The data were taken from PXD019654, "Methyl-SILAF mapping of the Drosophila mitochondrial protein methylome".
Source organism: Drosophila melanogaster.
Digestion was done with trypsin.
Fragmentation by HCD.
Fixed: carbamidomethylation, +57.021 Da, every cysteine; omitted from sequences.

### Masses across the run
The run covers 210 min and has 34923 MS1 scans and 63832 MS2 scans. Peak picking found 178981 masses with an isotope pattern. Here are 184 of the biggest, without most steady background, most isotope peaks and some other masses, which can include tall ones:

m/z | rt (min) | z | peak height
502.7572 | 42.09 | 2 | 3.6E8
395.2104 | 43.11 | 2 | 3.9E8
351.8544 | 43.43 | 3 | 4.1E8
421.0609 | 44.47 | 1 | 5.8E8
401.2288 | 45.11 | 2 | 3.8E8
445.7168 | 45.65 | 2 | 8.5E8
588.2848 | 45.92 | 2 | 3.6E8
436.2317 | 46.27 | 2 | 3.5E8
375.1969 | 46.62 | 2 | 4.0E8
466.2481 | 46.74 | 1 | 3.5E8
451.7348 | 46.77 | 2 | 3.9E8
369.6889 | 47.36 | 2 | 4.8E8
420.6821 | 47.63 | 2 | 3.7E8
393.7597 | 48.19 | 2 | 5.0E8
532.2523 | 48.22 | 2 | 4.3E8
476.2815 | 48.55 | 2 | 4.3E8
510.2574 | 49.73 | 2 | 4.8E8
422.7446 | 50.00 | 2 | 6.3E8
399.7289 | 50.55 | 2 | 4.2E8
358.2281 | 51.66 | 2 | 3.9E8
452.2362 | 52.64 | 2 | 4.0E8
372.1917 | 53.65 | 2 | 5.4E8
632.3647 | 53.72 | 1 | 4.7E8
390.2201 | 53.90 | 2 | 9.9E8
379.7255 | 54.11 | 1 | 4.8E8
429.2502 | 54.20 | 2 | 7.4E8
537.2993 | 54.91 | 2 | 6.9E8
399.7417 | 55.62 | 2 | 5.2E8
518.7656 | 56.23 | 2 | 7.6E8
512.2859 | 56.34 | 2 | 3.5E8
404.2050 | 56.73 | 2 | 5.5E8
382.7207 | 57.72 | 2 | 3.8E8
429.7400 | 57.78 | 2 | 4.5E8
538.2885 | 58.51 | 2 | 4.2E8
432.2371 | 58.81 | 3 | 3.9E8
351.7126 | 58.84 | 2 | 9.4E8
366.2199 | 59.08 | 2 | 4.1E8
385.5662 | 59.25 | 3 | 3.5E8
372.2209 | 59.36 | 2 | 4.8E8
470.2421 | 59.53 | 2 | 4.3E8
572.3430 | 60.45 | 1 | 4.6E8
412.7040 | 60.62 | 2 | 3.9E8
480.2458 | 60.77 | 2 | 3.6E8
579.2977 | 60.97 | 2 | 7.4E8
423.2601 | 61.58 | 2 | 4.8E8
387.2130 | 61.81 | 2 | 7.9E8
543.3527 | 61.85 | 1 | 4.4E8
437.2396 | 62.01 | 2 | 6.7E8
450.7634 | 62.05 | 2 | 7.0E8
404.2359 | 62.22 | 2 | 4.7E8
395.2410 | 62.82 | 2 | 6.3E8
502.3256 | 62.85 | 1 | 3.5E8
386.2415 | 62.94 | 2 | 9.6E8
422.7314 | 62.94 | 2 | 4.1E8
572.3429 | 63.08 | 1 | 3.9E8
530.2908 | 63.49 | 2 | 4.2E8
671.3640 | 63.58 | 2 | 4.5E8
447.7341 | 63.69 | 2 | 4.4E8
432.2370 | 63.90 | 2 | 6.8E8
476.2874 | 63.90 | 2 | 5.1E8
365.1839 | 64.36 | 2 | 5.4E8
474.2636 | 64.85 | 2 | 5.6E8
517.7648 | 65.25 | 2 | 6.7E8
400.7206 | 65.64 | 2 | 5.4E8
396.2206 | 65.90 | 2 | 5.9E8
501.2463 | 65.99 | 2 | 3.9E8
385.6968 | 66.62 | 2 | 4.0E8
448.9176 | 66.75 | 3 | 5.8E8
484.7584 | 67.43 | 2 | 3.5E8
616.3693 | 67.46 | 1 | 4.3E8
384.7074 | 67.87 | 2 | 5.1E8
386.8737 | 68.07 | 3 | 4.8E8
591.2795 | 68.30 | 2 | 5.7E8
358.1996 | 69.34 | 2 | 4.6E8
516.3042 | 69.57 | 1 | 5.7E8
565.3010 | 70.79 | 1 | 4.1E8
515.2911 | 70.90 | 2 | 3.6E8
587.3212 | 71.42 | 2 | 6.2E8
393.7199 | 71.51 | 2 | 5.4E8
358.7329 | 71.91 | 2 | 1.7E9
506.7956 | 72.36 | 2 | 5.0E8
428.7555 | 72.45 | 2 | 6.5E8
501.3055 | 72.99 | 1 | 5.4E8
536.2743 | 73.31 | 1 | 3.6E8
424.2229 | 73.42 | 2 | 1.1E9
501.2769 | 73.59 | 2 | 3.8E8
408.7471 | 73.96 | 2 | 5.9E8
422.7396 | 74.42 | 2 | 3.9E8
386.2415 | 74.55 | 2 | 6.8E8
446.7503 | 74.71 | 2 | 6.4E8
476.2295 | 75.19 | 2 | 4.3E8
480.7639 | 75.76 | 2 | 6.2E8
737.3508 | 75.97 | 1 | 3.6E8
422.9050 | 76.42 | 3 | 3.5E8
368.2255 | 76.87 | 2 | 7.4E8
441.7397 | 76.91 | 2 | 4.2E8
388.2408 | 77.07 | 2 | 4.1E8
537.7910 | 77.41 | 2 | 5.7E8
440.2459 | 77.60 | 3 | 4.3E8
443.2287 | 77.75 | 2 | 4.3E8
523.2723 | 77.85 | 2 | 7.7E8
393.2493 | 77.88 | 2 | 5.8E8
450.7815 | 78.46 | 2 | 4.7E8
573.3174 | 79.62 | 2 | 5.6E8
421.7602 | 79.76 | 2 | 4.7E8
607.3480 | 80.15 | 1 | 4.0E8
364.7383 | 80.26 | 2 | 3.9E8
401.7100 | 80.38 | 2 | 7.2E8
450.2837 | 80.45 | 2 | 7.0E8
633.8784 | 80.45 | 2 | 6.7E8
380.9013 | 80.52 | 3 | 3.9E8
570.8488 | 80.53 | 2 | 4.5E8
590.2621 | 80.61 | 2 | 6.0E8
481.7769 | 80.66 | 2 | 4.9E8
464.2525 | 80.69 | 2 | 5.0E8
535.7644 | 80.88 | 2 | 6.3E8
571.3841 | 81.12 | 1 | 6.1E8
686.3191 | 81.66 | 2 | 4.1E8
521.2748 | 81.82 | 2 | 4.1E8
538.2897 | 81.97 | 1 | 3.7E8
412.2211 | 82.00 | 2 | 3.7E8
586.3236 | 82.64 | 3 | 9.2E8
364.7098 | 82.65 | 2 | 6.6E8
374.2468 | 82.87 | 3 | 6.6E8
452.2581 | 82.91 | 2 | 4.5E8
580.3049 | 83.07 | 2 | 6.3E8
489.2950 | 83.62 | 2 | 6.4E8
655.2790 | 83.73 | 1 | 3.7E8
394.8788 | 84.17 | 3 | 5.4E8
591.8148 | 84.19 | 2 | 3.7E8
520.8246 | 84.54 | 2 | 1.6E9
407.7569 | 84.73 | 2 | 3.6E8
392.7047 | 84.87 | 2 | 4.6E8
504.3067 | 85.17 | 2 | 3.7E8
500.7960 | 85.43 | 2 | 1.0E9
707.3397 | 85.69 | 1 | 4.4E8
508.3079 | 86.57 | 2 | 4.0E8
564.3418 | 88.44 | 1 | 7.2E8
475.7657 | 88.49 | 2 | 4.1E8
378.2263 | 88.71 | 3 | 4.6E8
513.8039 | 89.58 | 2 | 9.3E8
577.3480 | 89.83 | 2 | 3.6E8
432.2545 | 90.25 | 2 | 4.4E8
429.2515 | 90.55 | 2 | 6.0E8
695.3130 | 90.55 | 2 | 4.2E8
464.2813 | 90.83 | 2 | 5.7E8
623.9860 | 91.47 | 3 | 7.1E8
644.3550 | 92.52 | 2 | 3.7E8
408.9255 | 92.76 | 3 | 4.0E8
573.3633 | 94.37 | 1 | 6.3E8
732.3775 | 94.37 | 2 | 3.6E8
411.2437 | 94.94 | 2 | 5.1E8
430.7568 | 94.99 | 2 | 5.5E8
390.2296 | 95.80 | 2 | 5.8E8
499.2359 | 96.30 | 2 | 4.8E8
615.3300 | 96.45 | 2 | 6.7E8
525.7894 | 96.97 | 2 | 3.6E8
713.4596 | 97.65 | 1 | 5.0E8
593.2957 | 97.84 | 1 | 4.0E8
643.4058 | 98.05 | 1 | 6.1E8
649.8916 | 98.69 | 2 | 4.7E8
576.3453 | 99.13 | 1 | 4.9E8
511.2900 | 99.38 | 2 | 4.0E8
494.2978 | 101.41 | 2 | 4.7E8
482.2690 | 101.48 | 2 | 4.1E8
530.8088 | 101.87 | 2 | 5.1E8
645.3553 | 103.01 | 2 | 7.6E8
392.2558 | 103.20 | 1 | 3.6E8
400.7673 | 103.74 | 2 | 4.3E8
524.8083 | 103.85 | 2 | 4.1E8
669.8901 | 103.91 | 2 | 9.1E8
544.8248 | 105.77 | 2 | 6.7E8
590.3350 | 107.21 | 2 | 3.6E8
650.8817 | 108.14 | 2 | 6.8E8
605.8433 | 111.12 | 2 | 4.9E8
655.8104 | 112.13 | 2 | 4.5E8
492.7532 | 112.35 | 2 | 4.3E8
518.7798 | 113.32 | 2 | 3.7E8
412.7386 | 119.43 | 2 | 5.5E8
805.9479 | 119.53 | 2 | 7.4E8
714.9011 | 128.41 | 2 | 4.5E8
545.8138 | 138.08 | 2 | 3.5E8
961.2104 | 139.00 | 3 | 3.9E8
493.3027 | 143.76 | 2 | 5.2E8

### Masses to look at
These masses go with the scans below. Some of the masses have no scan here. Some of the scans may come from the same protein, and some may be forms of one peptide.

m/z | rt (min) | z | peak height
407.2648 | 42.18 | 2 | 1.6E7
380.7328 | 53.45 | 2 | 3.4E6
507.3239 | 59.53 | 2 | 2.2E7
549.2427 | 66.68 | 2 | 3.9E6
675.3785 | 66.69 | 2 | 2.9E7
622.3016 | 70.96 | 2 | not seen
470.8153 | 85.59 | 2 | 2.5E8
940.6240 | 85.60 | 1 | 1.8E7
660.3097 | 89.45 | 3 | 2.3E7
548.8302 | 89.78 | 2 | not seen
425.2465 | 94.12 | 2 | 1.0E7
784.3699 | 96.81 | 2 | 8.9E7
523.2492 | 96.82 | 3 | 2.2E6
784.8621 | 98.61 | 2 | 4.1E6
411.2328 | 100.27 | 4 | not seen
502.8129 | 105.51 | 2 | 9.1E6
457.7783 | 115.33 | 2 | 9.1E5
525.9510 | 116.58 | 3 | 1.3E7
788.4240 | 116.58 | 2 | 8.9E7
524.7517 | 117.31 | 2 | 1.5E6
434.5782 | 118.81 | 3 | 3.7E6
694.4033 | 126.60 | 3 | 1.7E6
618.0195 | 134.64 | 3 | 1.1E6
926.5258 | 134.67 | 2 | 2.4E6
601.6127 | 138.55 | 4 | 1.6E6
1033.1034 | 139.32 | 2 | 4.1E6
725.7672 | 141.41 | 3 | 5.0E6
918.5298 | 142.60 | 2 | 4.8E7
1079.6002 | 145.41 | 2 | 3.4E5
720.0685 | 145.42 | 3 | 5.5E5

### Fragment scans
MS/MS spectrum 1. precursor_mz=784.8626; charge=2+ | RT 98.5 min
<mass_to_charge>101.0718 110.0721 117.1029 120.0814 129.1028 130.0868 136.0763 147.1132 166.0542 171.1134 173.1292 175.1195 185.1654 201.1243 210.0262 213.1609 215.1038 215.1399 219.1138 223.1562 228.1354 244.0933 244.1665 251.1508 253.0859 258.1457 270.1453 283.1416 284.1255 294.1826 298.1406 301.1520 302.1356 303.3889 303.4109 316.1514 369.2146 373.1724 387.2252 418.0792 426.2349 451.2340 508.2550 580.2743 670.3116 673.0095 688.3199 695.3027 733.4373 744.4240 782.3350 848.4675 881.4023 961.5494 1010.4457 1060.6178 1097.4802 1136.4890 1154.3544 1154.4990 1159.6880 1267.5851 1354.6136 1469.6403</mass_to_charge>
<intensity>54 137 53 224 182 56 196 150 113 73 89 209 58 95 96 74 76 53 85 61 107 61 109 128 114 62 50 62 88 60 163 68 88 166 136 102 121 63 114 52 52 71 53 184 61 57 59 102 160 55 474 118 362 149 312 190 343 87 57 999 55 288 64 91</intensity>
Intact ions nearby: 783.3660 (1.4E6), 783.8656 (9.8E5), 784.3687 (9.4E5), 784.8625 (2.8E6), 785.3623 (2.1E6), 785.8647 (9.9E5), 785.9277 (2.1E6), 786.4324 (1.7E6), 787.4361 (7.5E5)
Peak assignments: 175.1195 is y1, 451.2340 is y3, 580.2743 is y4, 695.3027 is y5, 782.3350 is y6, 881.4023 is y7, 1010.4457 is y8, 1097.4802 is y9, 1154.4990 is y10, 1267.5851 is y11, 1354.6136 is y12, 1469.6403 is y13, 215.1038 is b2, 302.1356 is b3, 688.3199 is b7, 1136.4890 is y10-H2O, 284.1255 is b3-H2O, 670.3116 is b7-H2O, 171.1134 is LG internal, 173.1292 is SL-CO internal, 201.1243 is SL internal, 258.1457 is SLG internal, 298.1406 is N(+0.98)SL-H2O internal, 316.1514 is N(+0.98)SL internal, 373.1724 is N(+0.98)SLG internal, 120.0814 is F immonium
Likeliest peptide: VN(+0.98)SLGSEVSDEFER - 99%
Source protein: Trifunctional enzyme subunit alpha, mitochondrial (Mtpalpha, Q9V397)

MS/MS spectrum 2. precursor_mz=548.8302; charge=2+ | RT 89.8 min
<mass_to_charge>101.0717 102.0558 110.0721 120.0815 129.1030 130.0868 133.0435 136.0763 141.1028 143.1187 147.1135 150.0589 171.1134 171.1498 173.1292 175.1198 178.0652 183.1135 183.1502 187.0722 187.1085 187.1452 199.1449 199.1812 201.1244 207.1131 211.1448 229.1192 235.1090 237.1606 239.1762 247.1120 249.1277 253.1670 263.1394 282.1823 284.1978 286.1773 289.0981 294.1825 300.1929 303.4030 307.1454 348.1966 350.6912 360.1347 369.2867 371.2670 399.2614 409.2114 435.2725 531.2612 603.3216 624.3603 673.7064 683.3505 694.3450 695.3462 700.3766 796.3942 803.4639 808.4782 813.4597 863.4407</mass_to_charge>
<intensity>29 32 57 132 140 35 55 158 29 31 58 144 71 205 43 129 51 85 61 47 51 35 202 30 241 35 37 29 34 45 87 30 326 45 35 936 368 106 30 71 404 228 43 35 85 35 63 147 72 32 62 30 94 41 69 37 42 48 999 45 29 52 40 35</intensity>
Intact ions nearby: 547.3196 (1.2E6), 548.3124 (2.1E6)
Peak assignments: 175.1198 is y1, 603.3216 is y7, 700.3766 is y8, 350.6912 is y8^2, 813.4597 is y9, 171.1134 is b2, 284.1978 is b3, 683.3505 is y8-NH3, 143.1187 is a2
Likeliest peptide: LGLLPGGGGTVR - 80%
Source protein: Trifunctional enzyme subunit alpha, mitochondrial (Mtpalpha, Q9V397), if the peptide is right

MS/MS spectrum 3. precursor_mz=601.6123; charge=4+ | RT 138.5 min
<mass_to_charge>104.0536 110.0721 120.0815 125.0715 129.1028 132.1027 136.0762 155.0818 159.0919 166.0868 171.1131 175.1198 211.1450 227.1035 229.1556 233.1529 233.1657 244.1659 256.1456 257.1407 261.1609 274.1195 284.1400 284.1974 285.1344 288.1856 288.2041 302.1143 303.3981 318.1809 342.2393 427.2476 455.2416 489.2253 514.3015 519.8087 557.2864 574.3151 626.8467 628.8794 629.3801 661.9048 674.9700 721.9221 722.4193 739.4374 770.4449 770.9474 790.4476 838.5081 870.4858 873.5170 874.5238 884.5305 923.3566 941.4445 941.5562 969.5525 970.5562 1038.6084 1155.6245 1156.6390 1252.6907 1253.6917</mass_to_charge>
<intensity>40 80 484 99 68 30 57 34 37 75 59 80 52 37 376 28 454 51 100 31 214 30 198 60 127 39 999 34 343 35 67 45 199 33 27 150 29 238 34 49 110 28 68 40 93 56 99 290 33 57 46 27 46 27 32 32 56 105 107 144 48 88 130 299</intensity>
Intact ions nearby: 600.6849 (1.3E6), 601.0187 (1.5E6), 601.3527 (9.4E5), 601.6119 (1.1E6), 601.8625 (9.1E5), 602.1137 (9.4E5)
Peak assignments: 244.1659 is y2, 884.5305 is y9, 941.5562 is y10, 1038.6084 is y11, 519.8087 is y11^2, 739.4374 is b7, 838.5081 is b8, 969.5525 is b9, 129.1028 is y1-H2O, 104.0536 is M immonium, 970.5562 is b9 isotope
Likeliest peptide: TKLGLPEVMLGLLPGGGGTVRLPK - 90%
Source protein: Trifunctional enzyme subunit alpha, mitochondrial (Mtpalpha, Q9V397)

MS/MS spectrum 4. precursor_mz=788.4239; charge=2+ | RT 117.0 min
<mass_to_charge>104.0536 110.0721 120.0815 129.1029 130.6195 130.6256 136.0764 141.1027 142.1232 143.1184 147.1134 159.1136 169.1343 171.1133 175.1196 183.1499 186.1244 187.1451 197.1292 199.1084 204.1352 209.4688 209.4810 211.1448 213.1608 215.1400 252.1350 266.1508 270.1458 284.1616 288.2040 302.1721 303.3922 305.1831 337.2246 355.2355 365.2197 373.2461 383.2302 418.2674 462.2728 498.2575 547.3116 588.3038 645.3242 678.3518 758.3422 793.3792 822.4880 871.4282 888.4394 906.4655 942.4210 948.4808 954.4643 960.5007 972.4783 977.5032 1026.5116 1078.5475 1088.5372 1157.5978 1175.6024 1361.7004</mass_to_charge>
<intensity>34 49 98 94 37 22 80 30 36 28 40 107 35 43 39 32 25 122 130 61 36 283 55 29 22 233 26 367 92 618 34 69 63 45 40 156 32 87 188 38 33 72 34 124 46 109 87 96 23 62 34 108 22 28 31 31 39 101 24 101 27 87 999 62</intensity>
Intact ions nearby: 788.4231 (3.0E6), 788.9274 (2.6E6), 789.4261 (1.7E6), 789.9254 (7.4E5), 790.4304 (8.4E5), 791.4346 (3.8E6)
Peak assignments: 147.1134 is y1, 204.1352 is y2, 305.1831 is y3, 418.2674 is y4, 547.3116 is y5, 678.3518 is y6, 793.3792 is y7, 906.4655 is y8, 977.5032 is y9, 1078.5475 is y10, 1175.6024 is y11, 588.3038 is y11^2, 1361.7004 is y13, 215.1400 is b2, 302.1721 is b3, 129.1029 is y1-H2O, 186.1244 is y2-H2O, 1157.5978 is y11-H2O, 197.1292 is b2-H2O, 284.1616 is b3-H2O, 383.2302 is b4-H2O, 187.1451 is a2, 171.1133 is PT-CO internal, 199.1084 is PT internal, 252.1350 is PTA-H2O internal, 270.1458 is PTA internal, 498.2575 is PTALD internal, 104.0536 is M immonium
Likeliest peptide: LTSVPTALDMELTGK - 99%
Source protein: Trifunctional enzyme subunit alpha, mitochondrial (Mtpalpha, Q9V397)

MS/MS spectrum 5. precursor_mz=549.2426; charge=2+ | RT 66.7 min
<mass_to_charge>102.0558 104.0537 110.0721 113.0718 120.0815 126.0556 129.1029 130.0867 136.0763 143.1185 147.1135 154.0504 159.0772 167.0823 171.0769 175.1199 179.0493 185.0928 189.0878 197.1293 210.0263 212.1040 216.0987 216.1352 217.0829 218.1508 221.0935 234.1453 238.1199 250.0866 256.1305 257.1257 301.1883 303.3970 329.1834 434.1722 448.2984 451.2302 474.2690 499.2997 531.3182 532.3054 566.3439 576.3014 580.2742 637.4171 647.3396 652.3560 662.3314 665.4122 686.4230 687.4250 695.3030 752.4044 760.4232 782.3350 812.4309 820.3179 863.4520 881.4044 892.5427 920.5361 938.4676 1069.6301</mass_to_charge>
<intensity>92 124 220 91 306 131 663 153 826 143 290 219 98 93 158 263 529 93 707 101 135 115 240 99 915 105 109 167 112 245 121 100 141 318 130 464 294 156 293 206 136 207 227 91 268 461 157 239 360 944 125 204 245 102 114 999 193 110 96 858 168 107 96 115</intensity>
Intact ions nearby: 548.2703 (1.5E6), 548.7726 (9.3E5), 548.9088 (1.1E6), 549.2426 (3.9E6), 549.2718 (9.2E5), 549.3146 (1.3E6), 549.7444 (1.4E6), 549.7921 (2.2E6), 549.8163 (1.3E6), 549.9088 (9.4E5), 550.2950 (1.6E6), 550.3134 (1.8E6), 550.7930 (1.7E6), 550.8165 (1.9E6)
Against scan 1, this peptide measures about 471.24 Da lighter. Shared peaks include that scan's y1, y3, y4, y5, y6 and y7. Moved by the same mass: that scan's b7 to 217.0829 (b2 here).
Peak assignments: 175.1199 is y1, 451.2302 is y3, 580.2742 is y4, 695.3030 is y5, 782.3350 is y6, 881.4044 is y7, 217.0829 is b2, 189.0878 is a2, 102.0558 is E immonium, 120.0815 is F immonium
Likeliest peptide: SEVSDEFER - 99%
Source protein: Trifunctional enzyme subunit alpha, mitochondrial (Mtpalpha, Q9V397)

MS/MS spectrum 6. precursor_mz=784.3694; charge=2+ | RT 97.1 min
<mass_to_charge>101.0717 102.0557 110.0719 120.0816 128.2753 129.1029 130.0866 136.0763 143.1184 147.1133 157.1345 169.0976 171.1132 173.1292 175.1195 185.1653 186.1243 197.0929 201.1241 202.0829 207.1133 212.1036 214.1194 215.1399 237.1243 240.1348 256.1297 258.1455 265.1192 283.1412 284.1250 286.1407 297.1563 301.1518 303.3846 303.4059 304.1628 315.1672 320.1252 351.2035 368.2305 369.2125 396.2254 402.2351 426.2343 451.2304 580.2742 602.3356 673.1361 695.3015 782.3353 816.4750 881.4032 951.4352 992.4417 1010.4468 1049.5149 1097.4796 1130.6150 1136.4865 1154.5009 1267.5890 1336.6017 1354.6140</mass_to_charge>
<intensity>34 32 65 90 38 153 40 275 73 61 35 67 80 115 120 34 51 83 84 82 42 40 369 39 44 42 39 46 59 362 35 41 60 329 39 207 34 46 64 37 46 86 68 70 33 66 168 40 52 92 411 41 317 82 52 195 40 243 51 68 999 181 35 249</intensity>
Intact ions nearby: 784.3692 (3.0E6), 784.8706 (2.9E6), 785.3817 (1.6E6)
Against scan 1, the neutral mass is about 0.99 Da lighter. The peaks in common include scan 1's y5, y6, y7, y8, y9, y10, y11 and y12. Shifted by that mass: scan 1's b2 to 214.1194, b3 to 301.1518.
Peak assignments: 175.1195 is y1, 304.1628 is y2, 451.2304 is y3, 580.2742 is y4, 695.3015 is y5, 782.3353 is y6, 881.4032 is y7, 1010.4468 is y8, 1097.4796 is y9, 1154.5009 is y10, 1267.5890 is y11, 1354.6140 is y12, 214.1194 is b2, 301.1518 is b3, 992.4417 is y8-H2O, 1136.4865 is y10-H2O, 1336.6017 is y12-H2O, 197.0929 is b2-NH3, 283.1412 is b3-H2O, 284.1250 is b3-NH3, 396.2254 is b4-H2O, 186.1243 is a2, 143.1184 is LG-CO internal, 171.1132 is LG internal, 173.1292 is SL-CO internal, 201.1241 is SL internal, 202.0829 is NS internal, 240.1348 is SLG-H2O internal, 258.1455 is SLG internal, 297.1563 is NSL-H2O internal, 315.1672 is NSL internal, 102.0557 is E immonium, 120.0816 is F immonium
Likeliest peptide: VNSLGSEVSDEFER - 99%
Source protein: Trifunctional enzyme subunit alpha, mitochondrial (Mtpalpha, Q9V397)

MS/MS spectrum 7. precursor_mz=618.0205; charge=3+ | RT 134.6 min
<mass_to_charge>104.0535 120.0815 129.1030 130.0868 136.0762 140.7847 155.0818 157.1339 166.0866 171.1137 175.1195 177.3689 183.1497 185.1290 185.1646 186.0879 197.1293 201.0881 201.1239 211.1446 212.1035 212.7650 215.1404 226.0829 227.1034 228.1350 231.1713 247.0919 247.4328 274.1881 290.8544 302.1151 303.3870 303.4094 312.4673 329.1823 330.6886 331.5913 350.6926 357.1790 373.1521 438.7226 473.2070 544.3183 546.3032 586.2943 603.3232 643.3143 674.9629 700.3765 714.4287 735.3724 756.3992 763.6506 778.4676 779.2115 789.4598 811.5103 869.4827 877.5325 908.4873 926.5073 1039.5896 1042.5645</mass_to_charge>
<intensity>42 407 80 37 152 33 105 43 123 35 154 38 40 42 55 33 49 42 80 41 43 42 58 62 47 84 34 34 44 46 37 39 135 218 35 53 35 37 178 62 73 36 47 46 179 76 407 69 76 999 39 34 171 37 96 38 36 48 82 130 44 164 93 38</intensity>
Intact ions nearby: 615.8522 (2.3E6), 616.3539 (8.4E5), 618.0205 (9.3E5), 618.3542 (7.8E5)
Peak assignments: 175.1195 is y1, 274.1881 is y2, 546.3032 is y6, 603.3232 is y7, 700.3765 is y8, 350.6926 is y8^2, 171.1137 is b2, 756.3992 is b7, 869.4827 is b8, 926.5073 is b9, 1039.5896 is b10, 586.2943 is y7-NH3, 908.4873 is b9-H2O, 155.0818 is PG internal, 183.1497 is LP-CO internal, 201.1239 is TV internal, 211.1446 is LP internal, 212.1035 is PGG internal, 227.1034 is PE internal, 473.2070 is PEVM(+15.99) internal, 643.3143 is PEVM(+15.99)LG internal, 104.0535 is M immonium
Likeliest peptide: LGLPEVM(+15.99)LGLLPGGGGTVR - 99%
Source protein: Trifunctional enzyme subunit alpha, mitochondrial (Mtpalpha, Q9V397)

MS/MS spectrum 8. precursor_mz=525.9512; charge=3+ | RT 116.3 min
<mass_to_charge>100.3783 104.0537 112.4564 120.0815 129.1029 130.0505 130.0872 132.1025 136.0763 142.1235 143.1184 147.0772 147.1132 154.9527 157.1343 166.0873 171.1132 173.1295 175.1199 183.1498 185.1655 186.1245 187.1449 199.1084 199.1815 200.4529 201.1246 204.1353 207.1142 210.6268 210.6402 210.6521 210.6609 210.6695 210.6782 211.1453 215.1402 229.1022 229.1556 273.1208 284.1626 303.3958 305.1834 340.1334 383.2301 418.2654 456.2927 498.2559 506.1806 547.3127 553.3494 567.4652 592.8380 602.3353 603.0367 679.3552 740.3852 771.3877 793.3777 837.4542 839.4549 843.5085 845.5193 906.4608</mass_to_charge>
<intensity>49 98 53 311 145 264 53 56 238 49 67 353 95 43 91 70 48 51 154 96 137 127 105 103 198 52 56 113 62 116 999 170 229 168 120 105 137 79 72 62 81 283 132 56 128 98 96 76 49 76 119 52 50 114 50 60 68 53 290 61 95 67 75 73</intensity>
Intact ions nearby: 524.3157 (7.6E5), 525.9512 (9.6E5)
Same neutral mass as scan 4, at another charge. The peaks in common include that scan's b2, y1, y2, y3, y4, y5, y7 and y8.
Peak assignments: 147.1132 is y1, 204.1353 is y2, 305.1834 is y3, 418.2654 is y4, 547.3127 is y5, 793.3777 is y7, 906.4608 is y8, 215.1402 is b2, 129.1029 is y1-H2O, 130.0872 is y1-NH3, 186.1245 is y2-H2O, 201.1246 is y4-NH3^2, 284.1626 is b3-H2O, 383.2301 is b4-H2O, 187.1449 is a2, 104.0537 is M immonium
Likeliest peptide: LTSVPTALDMELTGK - 99%
Source protein: Trifunctional enzyme subunit alpha, mitochondrial (Mtpalpha, Q9V397)

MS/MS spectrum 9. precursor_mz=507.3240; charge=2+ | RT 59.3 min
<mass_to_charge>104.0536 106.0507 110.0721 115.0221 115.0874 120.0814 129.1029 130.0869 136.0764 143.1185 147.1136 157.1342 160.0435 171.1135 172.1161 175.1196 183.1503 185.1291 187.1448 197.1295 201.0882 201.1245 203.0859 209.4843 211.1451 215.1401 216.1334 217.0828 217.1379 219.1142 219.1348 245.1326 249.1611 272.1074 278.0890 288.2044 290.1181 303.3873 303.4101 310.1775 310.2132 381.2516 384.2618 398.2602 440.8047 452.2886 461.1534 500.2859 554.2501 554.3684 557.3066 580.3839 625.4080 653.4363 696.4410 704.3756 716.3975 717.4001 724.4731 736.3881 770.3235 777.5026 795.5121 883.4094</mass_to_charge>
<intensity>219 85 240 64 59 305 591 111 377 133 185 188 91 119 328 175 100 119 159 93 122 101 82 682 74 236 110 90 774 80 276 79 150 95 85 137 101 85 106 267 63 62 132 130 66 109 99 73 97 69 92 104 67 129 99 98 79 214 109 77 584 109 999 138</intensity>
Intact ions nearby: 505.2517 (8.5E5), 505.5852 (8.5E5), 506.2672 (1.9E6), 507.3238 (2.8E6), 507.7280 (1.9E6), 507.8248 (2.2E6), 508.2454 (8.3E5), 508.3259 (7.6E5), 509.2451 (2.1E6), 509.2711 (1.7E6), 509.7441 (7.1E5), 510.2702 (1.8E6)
Peak assignments: 106.0507 is y1, 219.1348 is y2, 216.1334 is b2, 554.3684 is b5, 653.4363 is b6, 724.4731 is b7, 795.5121 is b8, 398.2602 is b8^2, 201.1245 is y2-H2O, 777.5026 is b8-H2O
Likeliest peptide: SKKPIVAAIS - 99%
Source protein: Trifunctional enzyme subunit alpha, mitochondrial (Mtpalpha, Q9V397)

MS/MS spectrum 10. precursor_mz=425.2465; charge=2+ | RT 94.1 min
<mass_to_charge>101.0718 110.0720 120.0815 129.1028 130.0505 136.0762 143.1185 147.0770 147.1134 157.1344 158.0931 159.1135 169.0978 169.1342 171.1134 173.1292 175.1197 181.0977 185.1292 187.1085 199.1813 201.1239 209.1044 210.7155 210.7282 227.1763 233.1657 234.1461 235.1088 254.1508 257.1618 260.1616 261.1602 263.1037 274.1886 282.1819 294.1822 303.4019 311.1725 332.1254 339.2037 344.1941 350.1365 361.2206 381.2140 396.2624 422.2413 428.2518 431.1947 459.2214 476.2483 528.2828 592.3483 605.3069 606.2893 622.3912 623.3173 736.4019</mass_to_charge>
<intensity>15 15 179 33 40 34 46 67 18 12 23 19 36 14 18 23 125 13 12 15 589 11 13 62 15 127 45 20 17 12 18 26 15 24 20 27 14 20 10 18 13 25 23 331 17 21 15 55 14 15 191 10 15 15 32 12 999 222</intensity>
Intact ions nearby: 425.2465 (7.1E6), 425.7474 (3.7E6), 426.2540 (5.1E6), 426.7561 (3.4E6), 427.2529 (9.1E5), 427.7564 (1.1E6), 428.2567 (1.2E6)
Peak assignments: 175.1197 is y1, 274.1886 is y2, 361.2206 is y3, 476.2483 is y4, 623.3173 is y5, 736.4019 is y6, 227.1763 is b2, 158.0931 is y1-NH3, 257.1618 is y2-NH3, 344.1941 is y3-NH3, 459.2214 is y4-NH3, 605.3069 is y5-H2O, 606.2893 is y5-NH3, 199.1813 is a2, 159.1135 is SV-CO internal, 169.0978 is SV-H2O internal, 187.1085 is SV internal, 233.1657 is LF-CO internal, 235.1088 is FD-CO internal, 261.1602 is LF internal, 263.1037 is FD internal, 332.1254 is FDS-H2O internal, 350.1365 is FDS internal, 120.0815 is F immonium
Likeliest peptide: LLFDSVR - 95%
Source protein: GH20802p (Dmel\CG2233, Q9W3L4)

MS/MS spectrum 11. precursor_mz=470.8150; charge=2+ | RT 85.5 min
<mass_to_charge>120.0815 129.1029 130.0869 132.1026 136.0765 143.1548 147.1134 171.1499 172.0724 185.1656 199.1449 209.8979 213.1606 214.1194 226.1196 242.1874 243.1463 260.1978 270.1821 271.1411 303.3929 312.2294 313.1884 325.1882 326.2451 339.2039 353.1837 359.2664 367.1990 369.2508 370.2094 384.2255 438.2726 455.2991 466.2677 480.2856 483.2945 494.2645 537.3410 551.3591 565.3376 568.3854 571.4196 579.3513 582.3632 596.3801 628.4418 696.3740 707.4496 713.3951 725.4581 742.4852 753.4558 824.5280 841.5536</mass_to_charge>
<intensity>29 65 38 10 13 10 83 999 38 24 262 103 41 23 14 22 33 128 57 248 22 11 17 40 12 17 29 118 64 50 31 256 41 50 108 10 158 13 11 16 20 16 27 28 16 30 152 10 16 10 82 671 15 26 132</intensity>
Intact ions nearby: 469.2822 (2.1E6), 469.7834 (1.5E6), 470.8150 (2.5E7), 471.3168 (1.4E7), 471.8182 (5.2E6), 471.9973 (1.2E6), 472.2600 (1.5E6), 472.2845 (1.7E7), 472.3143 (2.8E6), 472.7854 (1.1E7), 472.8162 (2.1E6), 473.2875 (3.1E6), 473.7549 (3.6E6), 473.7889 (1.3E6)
Peak assignments: 147.1134 is y1, 260.1978 is y2, 359.2664 is y3, 571.4196 is y5, 628.4418 is y6, 742.4852 is y7, 841.5536 is y8, 199.1449 is b2, 313.1884 is b3, 370.2094 is b4, 582.3632 is b6, 129.1029 is y1-H2O, 130.0869 is y1-NH3, 242.1874 is y2-H2O, 725.4581 is y7-NH3, 824.5280 is y8-NH3, 353.1837 is b4-NH3, 565.3376 is b6-NH3, 171.1499 is a2, 172.0724 is NG internal, 185.1656 is VL-CO internal, 213.1606 is VL internal, 214.1194 is VN internal, 270.1821 is GVL internal, 271.1411 is VNG internal, 312.2294 is VLV internal, 326.2451 is LVI internal, 369.2508 is GVLV internal, 384.2255 is NGVL internal
Likeliest peptide: VVNGVLVIK - 99%
Source protein: Trifunctional enzyme subunit alpha, mitochondrial (Mtpalpha, Q9V397)

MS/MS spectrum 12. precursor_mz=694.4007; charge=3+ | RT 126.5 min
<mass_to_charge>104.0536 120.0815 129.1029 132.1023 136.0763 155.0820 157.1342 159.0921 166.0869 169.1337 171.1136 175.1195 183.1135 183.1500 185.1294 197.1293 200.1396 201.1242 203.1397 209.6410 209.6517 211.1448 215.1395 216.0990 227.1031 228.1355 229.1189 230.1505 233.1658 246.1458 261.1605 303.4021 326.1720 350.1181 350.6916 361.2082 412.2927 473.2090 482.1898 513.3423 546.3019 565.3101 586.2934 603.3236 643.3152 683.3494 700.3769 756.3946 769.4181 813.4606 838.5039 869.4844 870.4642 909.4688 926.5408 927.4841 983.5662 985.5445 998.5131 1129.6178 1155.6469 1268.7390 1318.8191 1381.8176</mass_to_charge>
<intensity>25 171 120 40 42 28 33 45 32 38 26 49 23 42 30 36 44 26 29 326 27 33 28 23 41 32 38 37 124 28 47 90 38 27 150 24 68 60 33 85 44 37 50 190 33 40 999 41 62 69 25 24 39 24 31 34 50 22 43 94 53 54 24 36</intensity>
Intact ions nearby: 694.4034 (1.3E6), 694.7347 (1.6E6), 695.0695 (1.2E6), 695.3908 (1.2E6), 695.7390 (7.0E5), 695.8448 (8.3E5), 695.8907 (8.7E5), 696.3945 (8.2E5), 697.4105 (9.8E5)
Against scan 7, this peptide measures about 229.14 Da heavier. Shared peaks include that scan's y1, y6, y7, y8 and y8^2. Moved by the same mass: that scan's b7 to 985.5445 (b9 here), b9 to 1155.6469 (b11 here), b10 to 1268.7390 (b12 here).
Peak assignments: 175.1195 is y1, 546.3019 is y6, 603.3236 is y7, 700.3769 is y8, 350.6916 is y8^2, 813.4606 is y9, 926.5408 is y10, 983.5662 is y11, 230.1505 is b2, 513.3423 is b5, 838.5039 is b8, 985.5445 is b9, 1155.6469 is b11, 1268.7390 is b12, 1381.8176 is b13, 586.2934 is y7-NH3, 683.3494 is y8-NH3, 155.0820 is PG internal, 171.1136 is LG internal, 183.1135 is TV-H2O internal, 183.1500 is LP-CO internal, 201.1242 is TV internal, 211.1448 is LP internal, 216.0990 is GGT internal, 227.1031 is PE internal, 229.1189 is EV internal, 326.1720 is PEV internal, 412.2927 is KLGL internal, 473.2090 is PEVM(+15.99) internal, 643.3152 is PEVM(+15.99)LG internal, 104.0536 is M immonium
Likeliest peptide: TKLGLPEVM(+15.99)LGLLPGGGGTVR - 99%
Source protein: Trifunctional enzyme subunit alpha, mitochondrial (Mtpalpha, Q9V397)

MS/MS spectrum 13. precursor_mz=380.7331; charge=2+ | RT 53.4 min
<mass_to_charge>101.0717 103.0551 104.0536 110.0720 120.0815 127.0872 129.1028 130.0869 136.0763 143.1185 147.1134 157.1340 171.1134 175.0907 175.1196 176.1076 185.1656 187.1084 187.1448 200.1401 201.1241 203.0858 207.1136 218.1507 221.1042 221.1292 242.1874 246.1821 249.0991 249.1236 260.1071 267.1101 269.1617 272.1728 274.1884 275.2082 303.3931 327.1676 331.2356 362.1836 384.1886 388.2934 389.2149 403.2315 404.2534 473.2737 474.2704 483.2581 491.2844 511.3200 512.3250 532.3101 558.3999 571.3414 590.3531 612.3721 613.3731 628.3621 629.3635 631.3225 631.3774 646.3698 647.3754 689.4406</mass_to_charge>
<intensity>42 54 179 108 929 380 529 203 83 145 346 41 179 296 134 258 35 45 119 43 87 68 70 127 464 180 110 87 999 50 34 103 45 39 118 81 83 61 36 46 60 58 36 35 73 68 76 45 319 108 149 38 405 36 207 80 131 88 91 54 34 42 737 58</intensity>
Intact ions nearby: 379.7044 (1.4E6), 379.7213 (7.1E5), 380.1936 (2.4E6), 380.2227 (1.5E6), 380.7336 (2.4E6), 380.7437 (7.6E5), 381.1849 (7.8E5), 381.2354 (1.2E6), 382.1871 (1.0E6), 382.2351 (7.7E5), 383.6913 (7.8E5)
Peak assignments: 147.1134 is y1, 246.1821 is y2, 404.2534 is y4, 491.2844 is y5, 590.3531 is y6, 647.3754 is y7, 171.1134 is b2, 129.1028 is y1-H2O, 130.0869 is y1-NH3, 473.2737 is y5-H2O, 629.3635 is y7-H2O, 143.1185 is a2, 242.1874 is a3
Likeliest peptide: LGVSGTVK - 99%
Source protein: GH20802p (Dmel\CG2233, Q9W3L4)

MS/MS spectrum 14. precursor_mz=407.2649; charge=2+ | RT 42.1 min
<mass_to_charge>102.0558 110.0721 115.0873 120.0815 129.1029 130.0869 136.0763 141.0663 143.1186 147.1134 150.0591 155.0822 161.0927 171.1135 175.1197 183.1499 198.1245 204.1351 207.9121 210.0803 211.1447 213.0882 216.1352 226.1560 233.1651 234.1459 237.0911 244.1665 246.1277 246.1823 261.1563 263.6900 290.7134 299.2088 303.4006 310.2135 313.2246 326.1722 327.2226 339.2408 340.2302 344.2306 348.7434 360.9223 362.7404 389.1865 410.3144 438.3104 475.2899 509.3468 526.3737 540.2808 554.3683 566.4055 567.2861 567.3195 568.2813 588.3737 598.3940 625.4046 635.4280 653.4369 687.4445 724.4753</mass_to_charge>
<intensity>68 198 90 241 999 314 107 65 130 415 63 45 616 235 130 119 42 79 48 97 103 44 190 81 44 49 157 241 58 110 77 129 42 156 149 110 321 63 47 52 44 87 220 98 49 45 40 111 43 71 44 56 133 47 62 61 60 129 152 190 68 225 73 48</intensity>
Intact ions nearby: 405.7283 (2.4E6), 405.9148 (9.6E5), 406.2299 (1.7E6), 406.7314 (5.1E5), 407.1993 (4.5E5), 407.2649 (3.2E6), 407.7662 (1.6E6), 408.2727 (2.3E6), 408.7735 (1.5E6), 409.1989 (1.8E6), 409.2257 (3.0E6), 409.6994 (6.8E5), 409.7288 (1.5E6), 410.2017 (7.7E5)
Compared with scan 9, this peptide measures about 200.12 Da lighter. Shared peaks include scan 9's b2, b5, b6 and b7.
Peak assignments: 161.0927 is y2, 598.3940 is y6, 216.1352 is b2, 344.2306 is b3, 554.3683 is b5, 653.4369 is b6, 327.2226 is b6^2, 724.4753 is b7, 362.7404 is b7^2, 198.1245 is b2-H2O, 635.4280 is b6-H2O, 526.3737 is a5
Likeliest peptide: SKKPIVAA - 90%
Source protein: Trifunctional enzyme subunit alpha, mitochondrial (Mtpalpha, Q9V397)

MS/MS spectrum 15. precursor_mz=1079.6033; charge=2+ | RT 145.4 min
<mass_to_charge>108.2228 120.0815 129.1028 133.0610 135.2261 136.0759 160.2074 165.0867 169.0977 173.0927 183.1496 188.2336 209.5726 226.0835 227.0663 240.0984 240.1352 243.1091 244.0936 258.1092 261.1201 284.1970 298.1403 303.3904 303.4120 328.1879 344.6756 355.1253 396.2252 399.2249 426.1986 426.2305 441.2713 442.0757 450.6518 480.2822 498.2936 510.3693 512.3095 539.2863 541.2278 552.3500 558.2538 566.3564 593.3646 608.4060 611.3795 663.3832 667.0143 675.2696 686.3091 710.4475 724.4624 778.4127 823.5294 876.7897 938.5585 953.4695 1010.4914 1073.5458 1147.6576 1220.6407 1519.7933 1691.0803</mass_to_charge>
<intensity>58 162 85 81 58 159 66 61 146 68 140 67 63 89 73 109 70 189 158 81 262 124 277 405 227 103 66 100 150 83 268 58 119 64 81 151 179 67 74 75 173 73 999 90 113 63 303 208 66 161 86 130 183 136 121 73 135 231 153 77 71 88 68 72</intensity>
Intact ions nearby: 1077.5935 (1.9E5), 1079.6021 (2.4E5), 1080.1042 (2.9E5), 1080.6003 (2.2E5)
Peak assignments: 133.0610 is y1, 261.1201 is y2, 558.2538 is y5, 686.3091 is y6, 953.4695 is y9, 1010.4914 is y10, 1220.6407 is y12, 284.1970 is b3, 498.2936 is b5, 611.3795 is b6, 724.4624 is b7, 823.5294 is b8, 938.5585 is b9, 243.1091 is y2-H2O, 244.0936 is y2-NH3, 541.2278 is y5-NH3, 480.2822 is b5-H2O, 593.3646 is b6-H2O, 169.0977 is PA internal, 240.0984 is EQ-H2O internal, 258.1092 is EQ internal, 298.1403 is PAE internal, 328.1879 is IVD internal, 396.2252 is PGLQ internal, 426.1986 is QPAE internal, 441.2713 is IVDL internal
Likeliest peptide: LGIVDLLVDPLGPGLQPAEQN - 90%
Source protein: Trifunctional enzyme subunit alpha, mitochondrial (Mtpalpha, Q9V397)

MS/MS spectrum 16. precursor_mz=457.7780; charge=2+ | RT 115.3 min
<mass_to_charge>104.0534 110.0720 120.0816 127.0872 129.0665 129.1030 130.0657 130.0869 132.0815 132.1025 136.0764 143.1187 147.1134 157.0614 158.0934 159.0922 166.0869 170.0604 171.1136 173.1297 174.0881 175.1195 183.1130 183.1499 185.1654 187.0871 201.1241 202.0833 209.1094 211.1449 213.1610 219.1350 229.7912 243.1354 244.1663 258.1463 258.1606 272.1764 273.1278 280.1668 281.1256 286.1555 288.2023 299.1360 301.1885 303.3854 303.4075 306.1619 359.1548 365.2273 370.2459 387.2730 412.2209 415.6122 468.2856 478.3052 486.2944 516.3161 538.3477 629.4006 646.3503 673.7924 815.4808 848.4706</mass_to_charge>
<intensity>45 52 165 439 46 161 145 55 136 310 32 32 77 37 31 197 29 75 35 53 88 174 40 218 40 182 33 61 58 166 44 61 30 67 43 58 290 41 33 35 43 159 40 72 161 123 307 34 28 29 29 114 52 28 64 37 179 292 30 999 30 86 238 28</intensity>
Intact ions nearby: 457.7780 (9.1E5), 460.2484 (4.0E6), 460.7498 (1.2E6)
Peak assignments: 175.1195 is y1, 288.2023 is y2, 387.2730 is y3, 516.3161 is y4, 629.4006 is y5, 815.4808 is y6, 286.1555 is b2, 158.0934 is y1-NH3, 370.2459 is y3-NH3, 258.1606 is a2, 159.0922 is W immonium
Likeliest peptide: VWLEVLR - 99%
Source protein: GH20802p (Dmel\CG2233, Q9W3L4)

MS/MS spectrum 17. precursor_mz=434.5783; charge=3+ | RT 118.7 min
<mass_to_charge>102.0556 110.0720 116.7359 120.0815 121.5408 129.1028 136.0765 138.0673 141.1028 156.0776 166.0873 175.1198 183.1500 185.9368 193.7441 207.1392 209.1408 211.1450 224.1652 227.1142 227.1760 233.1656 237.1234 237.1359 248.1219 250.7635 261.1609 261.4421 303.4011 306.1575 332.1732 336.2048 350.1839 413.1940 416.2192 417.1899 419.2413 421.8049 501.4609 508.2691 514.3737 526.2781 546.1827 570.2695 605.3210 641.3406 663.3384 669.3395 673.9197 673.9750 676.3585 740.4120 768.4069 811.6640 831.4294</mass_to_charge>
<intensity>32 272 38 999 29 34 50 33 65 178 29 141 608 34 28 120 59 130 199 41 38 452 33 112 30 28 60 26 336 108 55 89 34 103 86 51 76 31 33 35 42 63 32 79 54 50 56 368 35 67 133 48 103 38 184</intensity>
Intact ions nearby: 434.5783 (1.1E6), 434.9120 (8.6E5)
Peak assignments: 156.0776 is y1, 227.1142 is y2, 413.1940 is y3, 526.2781 is y4, 663.3384 is y5, 332.1732 is y5^2, 831.4294 is y7, 416.2192 is y7^2, 261.1609 is b2, 138.0673 is y1-H2O, 508.2691 is y4-H2O, 233.1656 is a2, 183.1500 is LP-CO internal, 211.1450 is LP internal, 306.1575 is PAH internal, 419.2413 is IPAH internal, 605.3210 is PAHIW internal, 676.3585 is PAHIWA internal, 110.0720 is H immonium, 120.0815 is F immonium
Likeliest peptide: FLPIPAHIWAH - 99%
Source protein: GH20802p (Dmel\CG2233, Q9W3L4)

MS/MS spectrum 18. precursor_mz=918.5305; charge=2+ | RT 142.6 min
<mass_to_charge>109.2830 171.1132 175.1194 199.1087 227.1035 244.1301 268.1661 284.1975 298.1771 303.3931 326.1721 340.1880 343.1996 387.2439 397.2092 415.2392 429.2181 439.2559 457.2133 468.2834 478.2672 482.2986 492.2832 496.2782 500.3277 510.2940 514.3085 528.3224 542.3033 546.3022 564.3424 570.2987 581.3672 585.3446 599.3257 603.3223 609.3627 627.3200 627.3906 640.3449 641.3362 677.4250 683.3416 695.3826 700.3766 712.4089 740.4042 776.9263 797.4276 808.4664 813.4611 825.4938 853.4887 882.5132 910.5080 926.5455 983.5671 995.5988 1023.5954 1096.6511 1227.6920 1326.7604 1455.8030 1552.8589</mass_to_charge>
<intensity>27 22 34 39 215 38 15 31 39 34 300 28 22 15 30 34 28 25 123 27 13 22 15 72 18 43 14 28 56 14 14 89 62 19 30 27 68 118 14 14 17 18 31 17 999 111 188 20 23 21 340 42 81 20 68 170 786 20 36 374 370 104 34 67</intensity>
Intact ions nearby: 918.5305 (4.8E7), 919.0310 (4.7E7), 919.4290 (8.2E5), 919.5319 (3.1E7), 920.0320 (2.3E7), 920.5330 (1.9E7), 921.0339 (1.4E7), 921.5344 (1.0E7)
Relative to scan 7, the neutral mass is about 15.99 Da lighter. The peaks in common include that scan's b2, y1, y6, y7 and y8. Moved by the same mass: that scan's b7 to 740.4042, b8 to 853.4887, b9 to 910.5080, b10 to 1023.5954.
Peak assignments: 175.1194 is y1, 546.3022 is y6, 603.3223 is y7, 700.3766 is y8, 813.4611 is y9, 926.5455 is y10, 983.5671 is y11, 492.2832 is y11^2, 1096.6511 is y12, 1227.6920 is y13, 1326.7604 is y14, 1455.8030 is y15, 1552.8589 is y16, 776.9263 is y16^2, 171.1132 is b2, 284.1975 is b3, 510.2940 is b5, 609.3627 is b6, 740.4042 is b7, 853.4887 is b8, 910.5080 is b9, 1023.5954 is b10, 482.2986 is a5, 581.3672 is a6, 712.4089 is a7, 825.4938 is a8, 882.5132 is a9, 995.5988 is a10, 199.1087 is PE-CO internal, 227.1035 is PE internal, 268.1661 is GLP internal, 326.1721 is PEV internal, 340.1880 is LPE internal, 397.2092 is GLPE internal, 415.2392 is MLGL internal, 439.2559 is LPEV internal, 457.2133 is PEVM internal, 570.2987 is PEVML internal, 627.3200 is PEVMLG internal
Likeliest peptide: LGLPEVMLGLLPGGGGTVR - 99%
Source protein: Trifunctional enzyme subunit alpha, mitochondrial (Mtpalpha, Q9V397)

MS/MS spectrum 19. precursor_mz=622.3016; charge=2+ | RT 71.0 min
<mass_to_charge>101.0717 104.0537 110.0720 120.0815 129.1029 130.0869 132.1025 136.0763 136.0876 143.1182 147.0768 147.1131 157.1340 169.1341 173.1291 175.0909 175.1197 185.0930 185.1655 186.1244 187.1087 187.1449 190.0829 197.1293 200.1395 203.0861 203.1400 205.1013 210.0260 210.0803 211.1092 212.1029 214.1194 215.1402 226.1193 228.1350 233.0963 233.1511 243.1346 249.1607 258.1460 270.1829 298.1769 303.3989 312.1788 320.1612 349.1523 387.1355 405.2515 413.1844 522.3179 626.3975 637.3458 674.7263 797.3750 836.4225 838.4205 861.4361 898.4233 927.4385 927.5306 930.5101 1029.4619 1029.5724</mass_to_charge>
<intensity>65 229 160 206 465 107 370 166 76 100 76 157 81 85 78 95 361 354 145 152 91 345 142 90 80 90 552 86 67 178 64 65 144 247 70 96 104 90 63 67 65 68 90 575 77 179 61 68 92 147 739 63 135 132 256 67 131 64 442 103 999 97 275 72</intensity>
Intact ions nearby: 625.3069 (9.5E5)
Peak assignments: 175.1197 is y1, 312.1788 is y2, 522.3179 is y4, 637.3458 is y5, 797.3750 is y6, 898.4233 is y7, 1029.4619 is y8, 215.1402 is b2, 197.1293 is b2-H2O, 187.1449 is a2, 104.0537 is M immonium, 110.0720 is H immonium
Likeliest peptide: LTMTCDPIHR - 99%
Source protein: GH20802p (Dmel\CG2233, Q9W3L4)

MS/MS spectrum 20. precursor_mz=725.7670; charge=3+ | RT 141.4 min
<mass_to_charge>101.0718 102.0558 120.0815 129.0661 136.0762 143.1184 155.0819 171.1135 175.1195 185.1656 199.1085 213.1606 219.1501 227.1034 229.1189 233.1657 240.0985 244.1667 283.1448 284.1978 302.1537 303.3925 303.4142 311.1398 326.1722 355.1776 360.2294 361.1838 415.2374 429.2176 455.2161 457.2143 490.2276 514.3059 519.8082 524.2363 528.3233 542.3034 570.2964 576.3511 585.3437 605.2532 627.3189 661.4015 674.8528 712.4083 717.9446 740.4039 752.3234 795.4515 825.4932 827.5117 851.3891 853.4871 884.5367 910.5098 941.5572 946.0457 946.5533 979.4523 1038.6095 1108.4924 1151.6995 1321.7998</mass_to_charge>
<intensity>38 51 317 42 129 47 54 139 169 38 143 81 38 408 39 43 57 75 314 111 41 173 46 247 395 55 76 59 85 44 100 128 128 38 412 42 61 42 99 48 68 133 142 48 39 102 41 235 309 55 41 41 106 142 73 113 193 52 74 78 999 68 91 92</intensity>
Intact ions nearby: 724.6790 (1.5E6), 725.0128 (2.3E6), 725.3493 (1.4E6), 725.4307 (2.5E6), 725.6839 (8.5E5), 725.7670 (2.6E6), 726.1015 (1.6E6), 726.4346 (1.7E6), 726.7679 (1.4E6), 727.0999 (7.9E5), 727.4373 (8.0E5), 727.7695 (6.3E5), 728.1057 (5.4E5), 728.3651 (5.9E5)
Peak assignments: 244.1667 is y2, 827.5117 is y8, 884.5367 is y9, 941.5572 is y10, 1038.6095 is y11, 519.8082 is y11^2, 1151.6995 is y12, 576.3511 is y12^2, 1321.7998 is y14, 661.4015 is y14^2, 717.9446 is y15^2, 946.0457 is y19^2, 171.1135 is b2, 284.1978 is b3, 740.4039 is b7, 853.4871 is b8, 910.5098 is b9, 143.1184 is a2, 712.4083 is a7, 825.4932 is a8, 302.1537 is MLG internal, 326.1722 is PEV internal, 415.2374 is MLGL internal, 457.2143 is PEVM internal, 570.2964 is PEVML internal, 627.3189 is PEVMLG internal, 102.0558 is E immonium, 946.5533 is y19^2 isotope
Likeliest peptide: LGLPEVMLGLLPGGGGTVRLPK isolated at M+1 - 99%
Source protein: Trifunctional enzyme subunit alpha, mitochondrial (Mtpalpha, Q9V397)

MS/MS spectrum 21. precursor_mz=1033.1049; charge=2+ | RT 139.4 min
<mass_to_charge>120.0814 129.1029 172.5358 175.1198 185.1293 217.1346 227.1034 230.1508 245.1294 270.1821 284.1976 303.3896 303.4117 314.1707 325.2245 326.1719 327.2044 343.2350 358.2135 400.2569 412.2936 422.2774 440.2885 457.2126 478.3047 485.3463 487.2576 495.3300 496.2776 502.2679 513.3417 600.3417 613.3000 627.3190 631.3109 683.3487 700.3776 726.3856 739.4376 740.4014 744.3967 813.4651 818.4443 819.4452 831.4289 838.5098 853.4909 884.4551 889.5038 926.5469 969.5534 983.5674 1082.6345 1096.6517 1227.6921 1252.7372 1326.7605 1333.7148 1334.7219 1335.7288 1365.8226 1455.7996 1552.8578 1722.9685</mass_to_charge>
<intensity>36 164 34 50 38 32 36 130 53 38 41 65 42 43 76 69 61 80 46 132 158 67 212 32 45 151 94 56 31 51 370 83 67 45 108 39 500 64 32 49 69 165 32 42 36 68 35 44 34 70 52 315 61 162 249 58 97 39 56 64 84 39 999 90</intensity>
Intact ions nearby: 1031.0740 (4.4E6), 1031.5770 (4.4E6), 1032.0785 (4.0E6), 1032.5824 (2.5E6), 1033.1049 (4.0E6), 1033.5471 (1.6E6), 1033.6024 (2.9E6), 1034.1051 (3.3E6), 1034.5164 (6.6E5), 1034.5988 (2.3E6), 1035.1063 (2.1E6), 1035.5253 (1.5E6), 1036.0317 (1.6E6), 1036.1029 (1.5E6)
Against scan 12, this peptide measures about 15.99 Da lighter. Recurring here: that scan's b2, b5, b8, y1, y8, y9, y10 and y11. Shifted by that mass: that scan's b9 to 969.5534, b12 to 1252.7372, b13 to 1365.8226.
Peak assignments: 175.1198 is y1, 700.3776 is y8, 813.4651 is y9, 926.5469 is y10, 983.5674 is y11, 1096.6517 is y12, 1227.6921 is y13, 1326.7605 is y14, 1455.7996 is y15, 1552.8578 is y16, 1722.9685 is y18, 230.1508 is b2, 343.2350 is b3, 400.2569 is b4, 513.3417 is b5, 739.4376 is b7, 838.5098 is b8, 969.5534 is b9, 1082.6345 is b10, 1252.7372 is b12, 1365.8226 is b13, 358.2135 is y3-NH3, 683.3487 is y8-NH3, 325.2245 is b3-H2O, 495.3300 is b5-H2O, 485.3463 is a5, 227.1034 is PE internal, 284.1976 is LGL internal, 326.1719 is PEV internal, 412.2936 is KLGL internal, 457.2126 is PEVM internal, 627.3190 is PEVMLG internal
Likeliest peptide: TKLGLPEVMLGLLPGGGGTVR - 99%
Source protein: Trifunctional enzyme subunit alpha, mitochondrial (Mtpalpha, Q9V397)

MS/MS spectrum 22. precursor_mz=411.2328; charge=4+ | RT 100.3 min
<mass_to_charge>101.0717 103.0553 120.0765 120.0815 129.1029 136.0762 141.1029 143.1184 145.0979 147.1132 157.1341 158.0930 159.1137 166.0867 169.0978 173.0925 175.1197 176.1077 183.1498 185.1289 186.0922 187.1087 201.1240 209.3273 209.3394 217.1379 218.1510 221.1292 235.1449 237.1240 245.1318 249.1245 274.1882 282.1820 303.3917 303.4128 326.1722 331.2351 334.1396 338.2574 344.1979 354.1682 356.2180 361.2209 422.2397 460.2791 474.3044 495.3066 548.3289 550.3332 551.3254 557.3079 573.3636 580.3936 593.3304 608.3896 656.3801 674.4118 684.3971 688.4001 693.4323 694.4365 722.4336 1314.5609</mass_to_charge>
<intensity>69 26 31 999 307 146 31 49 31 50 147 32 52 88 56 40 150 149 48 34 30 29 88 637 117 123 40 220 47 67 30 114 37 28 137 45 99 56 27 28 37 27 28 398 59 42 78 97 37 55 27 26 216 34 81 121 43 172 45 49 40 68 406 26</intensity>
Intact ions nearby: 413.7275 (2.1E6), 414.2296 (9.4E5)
Peak assignments: 175.1197 is y1, 274.1882 is y2, 361.2209 is y3, 474.3044 is y4, 688.4001 is y6, 249.1245 is b2, 158.0930 is y1-NH3, 344.1979 is y3-NH3, 221.1292 is a2, 120.0815 is F immonium, 136.0762 is Y immonium
Likeliest peptide: FTYKDGIKDVISVR isolated at M+1 - 99%
Source protein: GH20802p (Dmel\CG2233, Q9W3L4)

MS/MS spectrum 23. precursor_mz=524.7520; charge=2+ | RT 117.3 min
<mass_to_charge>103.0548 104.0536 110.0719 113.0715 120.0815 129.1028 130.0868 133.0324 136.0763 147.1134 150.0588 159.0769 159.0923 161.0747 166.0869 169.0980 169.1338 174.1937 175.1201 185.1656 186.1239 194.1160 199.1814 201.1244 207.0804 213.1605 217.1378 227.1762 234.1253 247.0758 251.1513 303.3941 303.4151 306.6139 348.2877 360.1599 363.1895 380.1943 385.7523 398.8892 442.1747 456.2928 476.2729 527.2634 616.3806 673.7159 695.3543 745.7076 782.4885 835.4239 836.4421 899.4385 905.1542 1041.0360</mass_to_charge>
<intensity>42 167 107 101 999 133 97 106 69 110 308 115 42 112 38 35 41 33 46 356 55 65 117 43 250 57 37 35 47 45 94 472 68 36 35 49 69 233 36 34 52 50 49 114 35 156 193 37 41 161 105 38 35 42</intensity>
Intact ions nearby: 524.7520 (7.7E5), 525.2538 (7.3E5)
Peak assignments: 150.0588 is y1, 207.0804 is y2, 251.1513 is b2, 380.1943 is b3, 527.2634 is b4, 695.3543 is b6, 899.4385 is b8, 169.0980 is PA internal, 104.0536 is M immonium, 110.0719 is H immonium, 120.0815 is F immonium
Likeliest peptide: LHEFPAFGM - 99%
Source protein: GH20802p (Dmel\CG2233, Q9W3L4)

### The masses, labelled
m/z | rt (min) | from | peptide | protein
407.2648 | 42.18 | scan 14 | SKKPIVAA | Mtpalpha
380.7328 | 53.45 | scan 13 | LGVSGTVK | GH20802p (Q9W3L4)
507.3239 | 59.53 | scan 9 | SKKPIVAAIS | Mtpalpha
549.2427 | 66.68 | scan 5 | SEVSDEFER | Mtpalpha
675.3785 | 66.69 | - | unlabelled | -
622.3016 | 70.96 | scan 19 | LTMTCDPIHR | GH20802p (Q9W3L4)
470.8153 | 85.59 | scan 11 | VVNGVLVIK | Mtpalpha
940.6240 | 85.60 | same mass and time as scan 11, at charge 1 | VVNGVLVIK | Mtpalpha
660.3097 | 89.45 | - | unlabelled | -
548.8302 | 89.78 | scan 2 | LGLLPGGGGTVR (uncertain) | Mtpalpha, if the peptide is right
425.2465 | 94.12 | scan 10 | LLFDSVR | GH20802p (Q9W3L4)
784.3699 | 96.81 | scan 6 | VNSLGSEVSDEFER | Mtpalpha
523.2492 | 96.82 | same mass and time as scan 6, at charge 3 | VNSLGSEVSDEFER | Mtpalpha
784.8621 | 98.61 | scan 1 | VN(+0.98)SLGSEVSDEFER | Mtpalpha
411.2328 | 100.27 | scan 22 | FTYKDGIKDVISVR isolated at M+1 | GH20802p (Q9W3L4)
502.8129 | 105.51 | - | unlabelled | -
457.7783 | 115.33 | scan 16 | VWLEVLR | GH20802p (Q9W3L4)
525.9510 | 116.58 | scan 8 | LTSVPTALDMELTGK | Mtpalpha
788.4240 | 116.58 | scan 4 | LTSVPTALDMELTGK | Mtpalpha
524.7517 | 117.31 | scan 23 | LHEFPAFGM | GH20802p (Q9W3L4)
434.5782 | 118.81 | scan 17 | FLPIPAHIWAH | GH20802p (Q9W3L4)
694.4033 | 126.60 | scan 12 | TKLGLPEVM(+15.99)LGLLPGGGGTVR | Mtpalpha
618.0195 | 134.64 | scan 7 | LGLPEVM(+15.99)LGLLPGGGGTVR | Mtpalpha
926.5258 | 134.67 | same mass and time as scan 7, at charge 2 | LGLPEVM(+15.99)LGLLPGGGGTVR | Mtpalpha
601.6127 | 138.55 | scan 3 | TKLGLPEVMLGLLPGGGGTVRLPK | Mtpalpha
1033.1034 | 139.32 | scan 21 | TKLGLPEVMLGLLPGGGGTVR | Mtpalpha
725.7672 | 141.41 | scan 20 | LGLPEVMLGLLPGGGGTVRLPK isolated at M+1 | Mtpalpha
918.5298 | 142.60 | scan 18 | LGLPEVMLGLLPGGGGTVR | Mtpalpha
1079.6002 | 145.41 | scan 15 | LGIVDLLVDPLGPGLQPAEQN | Mtpalpha
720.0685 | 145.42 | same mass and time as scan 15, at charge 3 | LGIVDLLVDPLGPGLQPAEQN | Mtpalpha

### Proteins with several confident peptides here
- Scans 1, 3, 4, 5, 6, 7, 8, 9, 11, 12, 14, 15, 18, 20 and 21: 11 peptides of Trifunctional enzyme subunit alpha, mitochondrial (Mtpalpha, Q9V397). These scans cover residues 56-64, 72-85, 144-153, 178-216 and 226-246 of its 783 residues. Scan 2 may belong here too.
- Scans 10, 13, 16, 17, 19, 22 and 23: 7 peptides of GH20802p (Dmel\CG2233, Q9W3L4). These scans cover residues 45-51, 90-113, 250-256, 279-286, 310-320 and 370-378 of its 414 residues.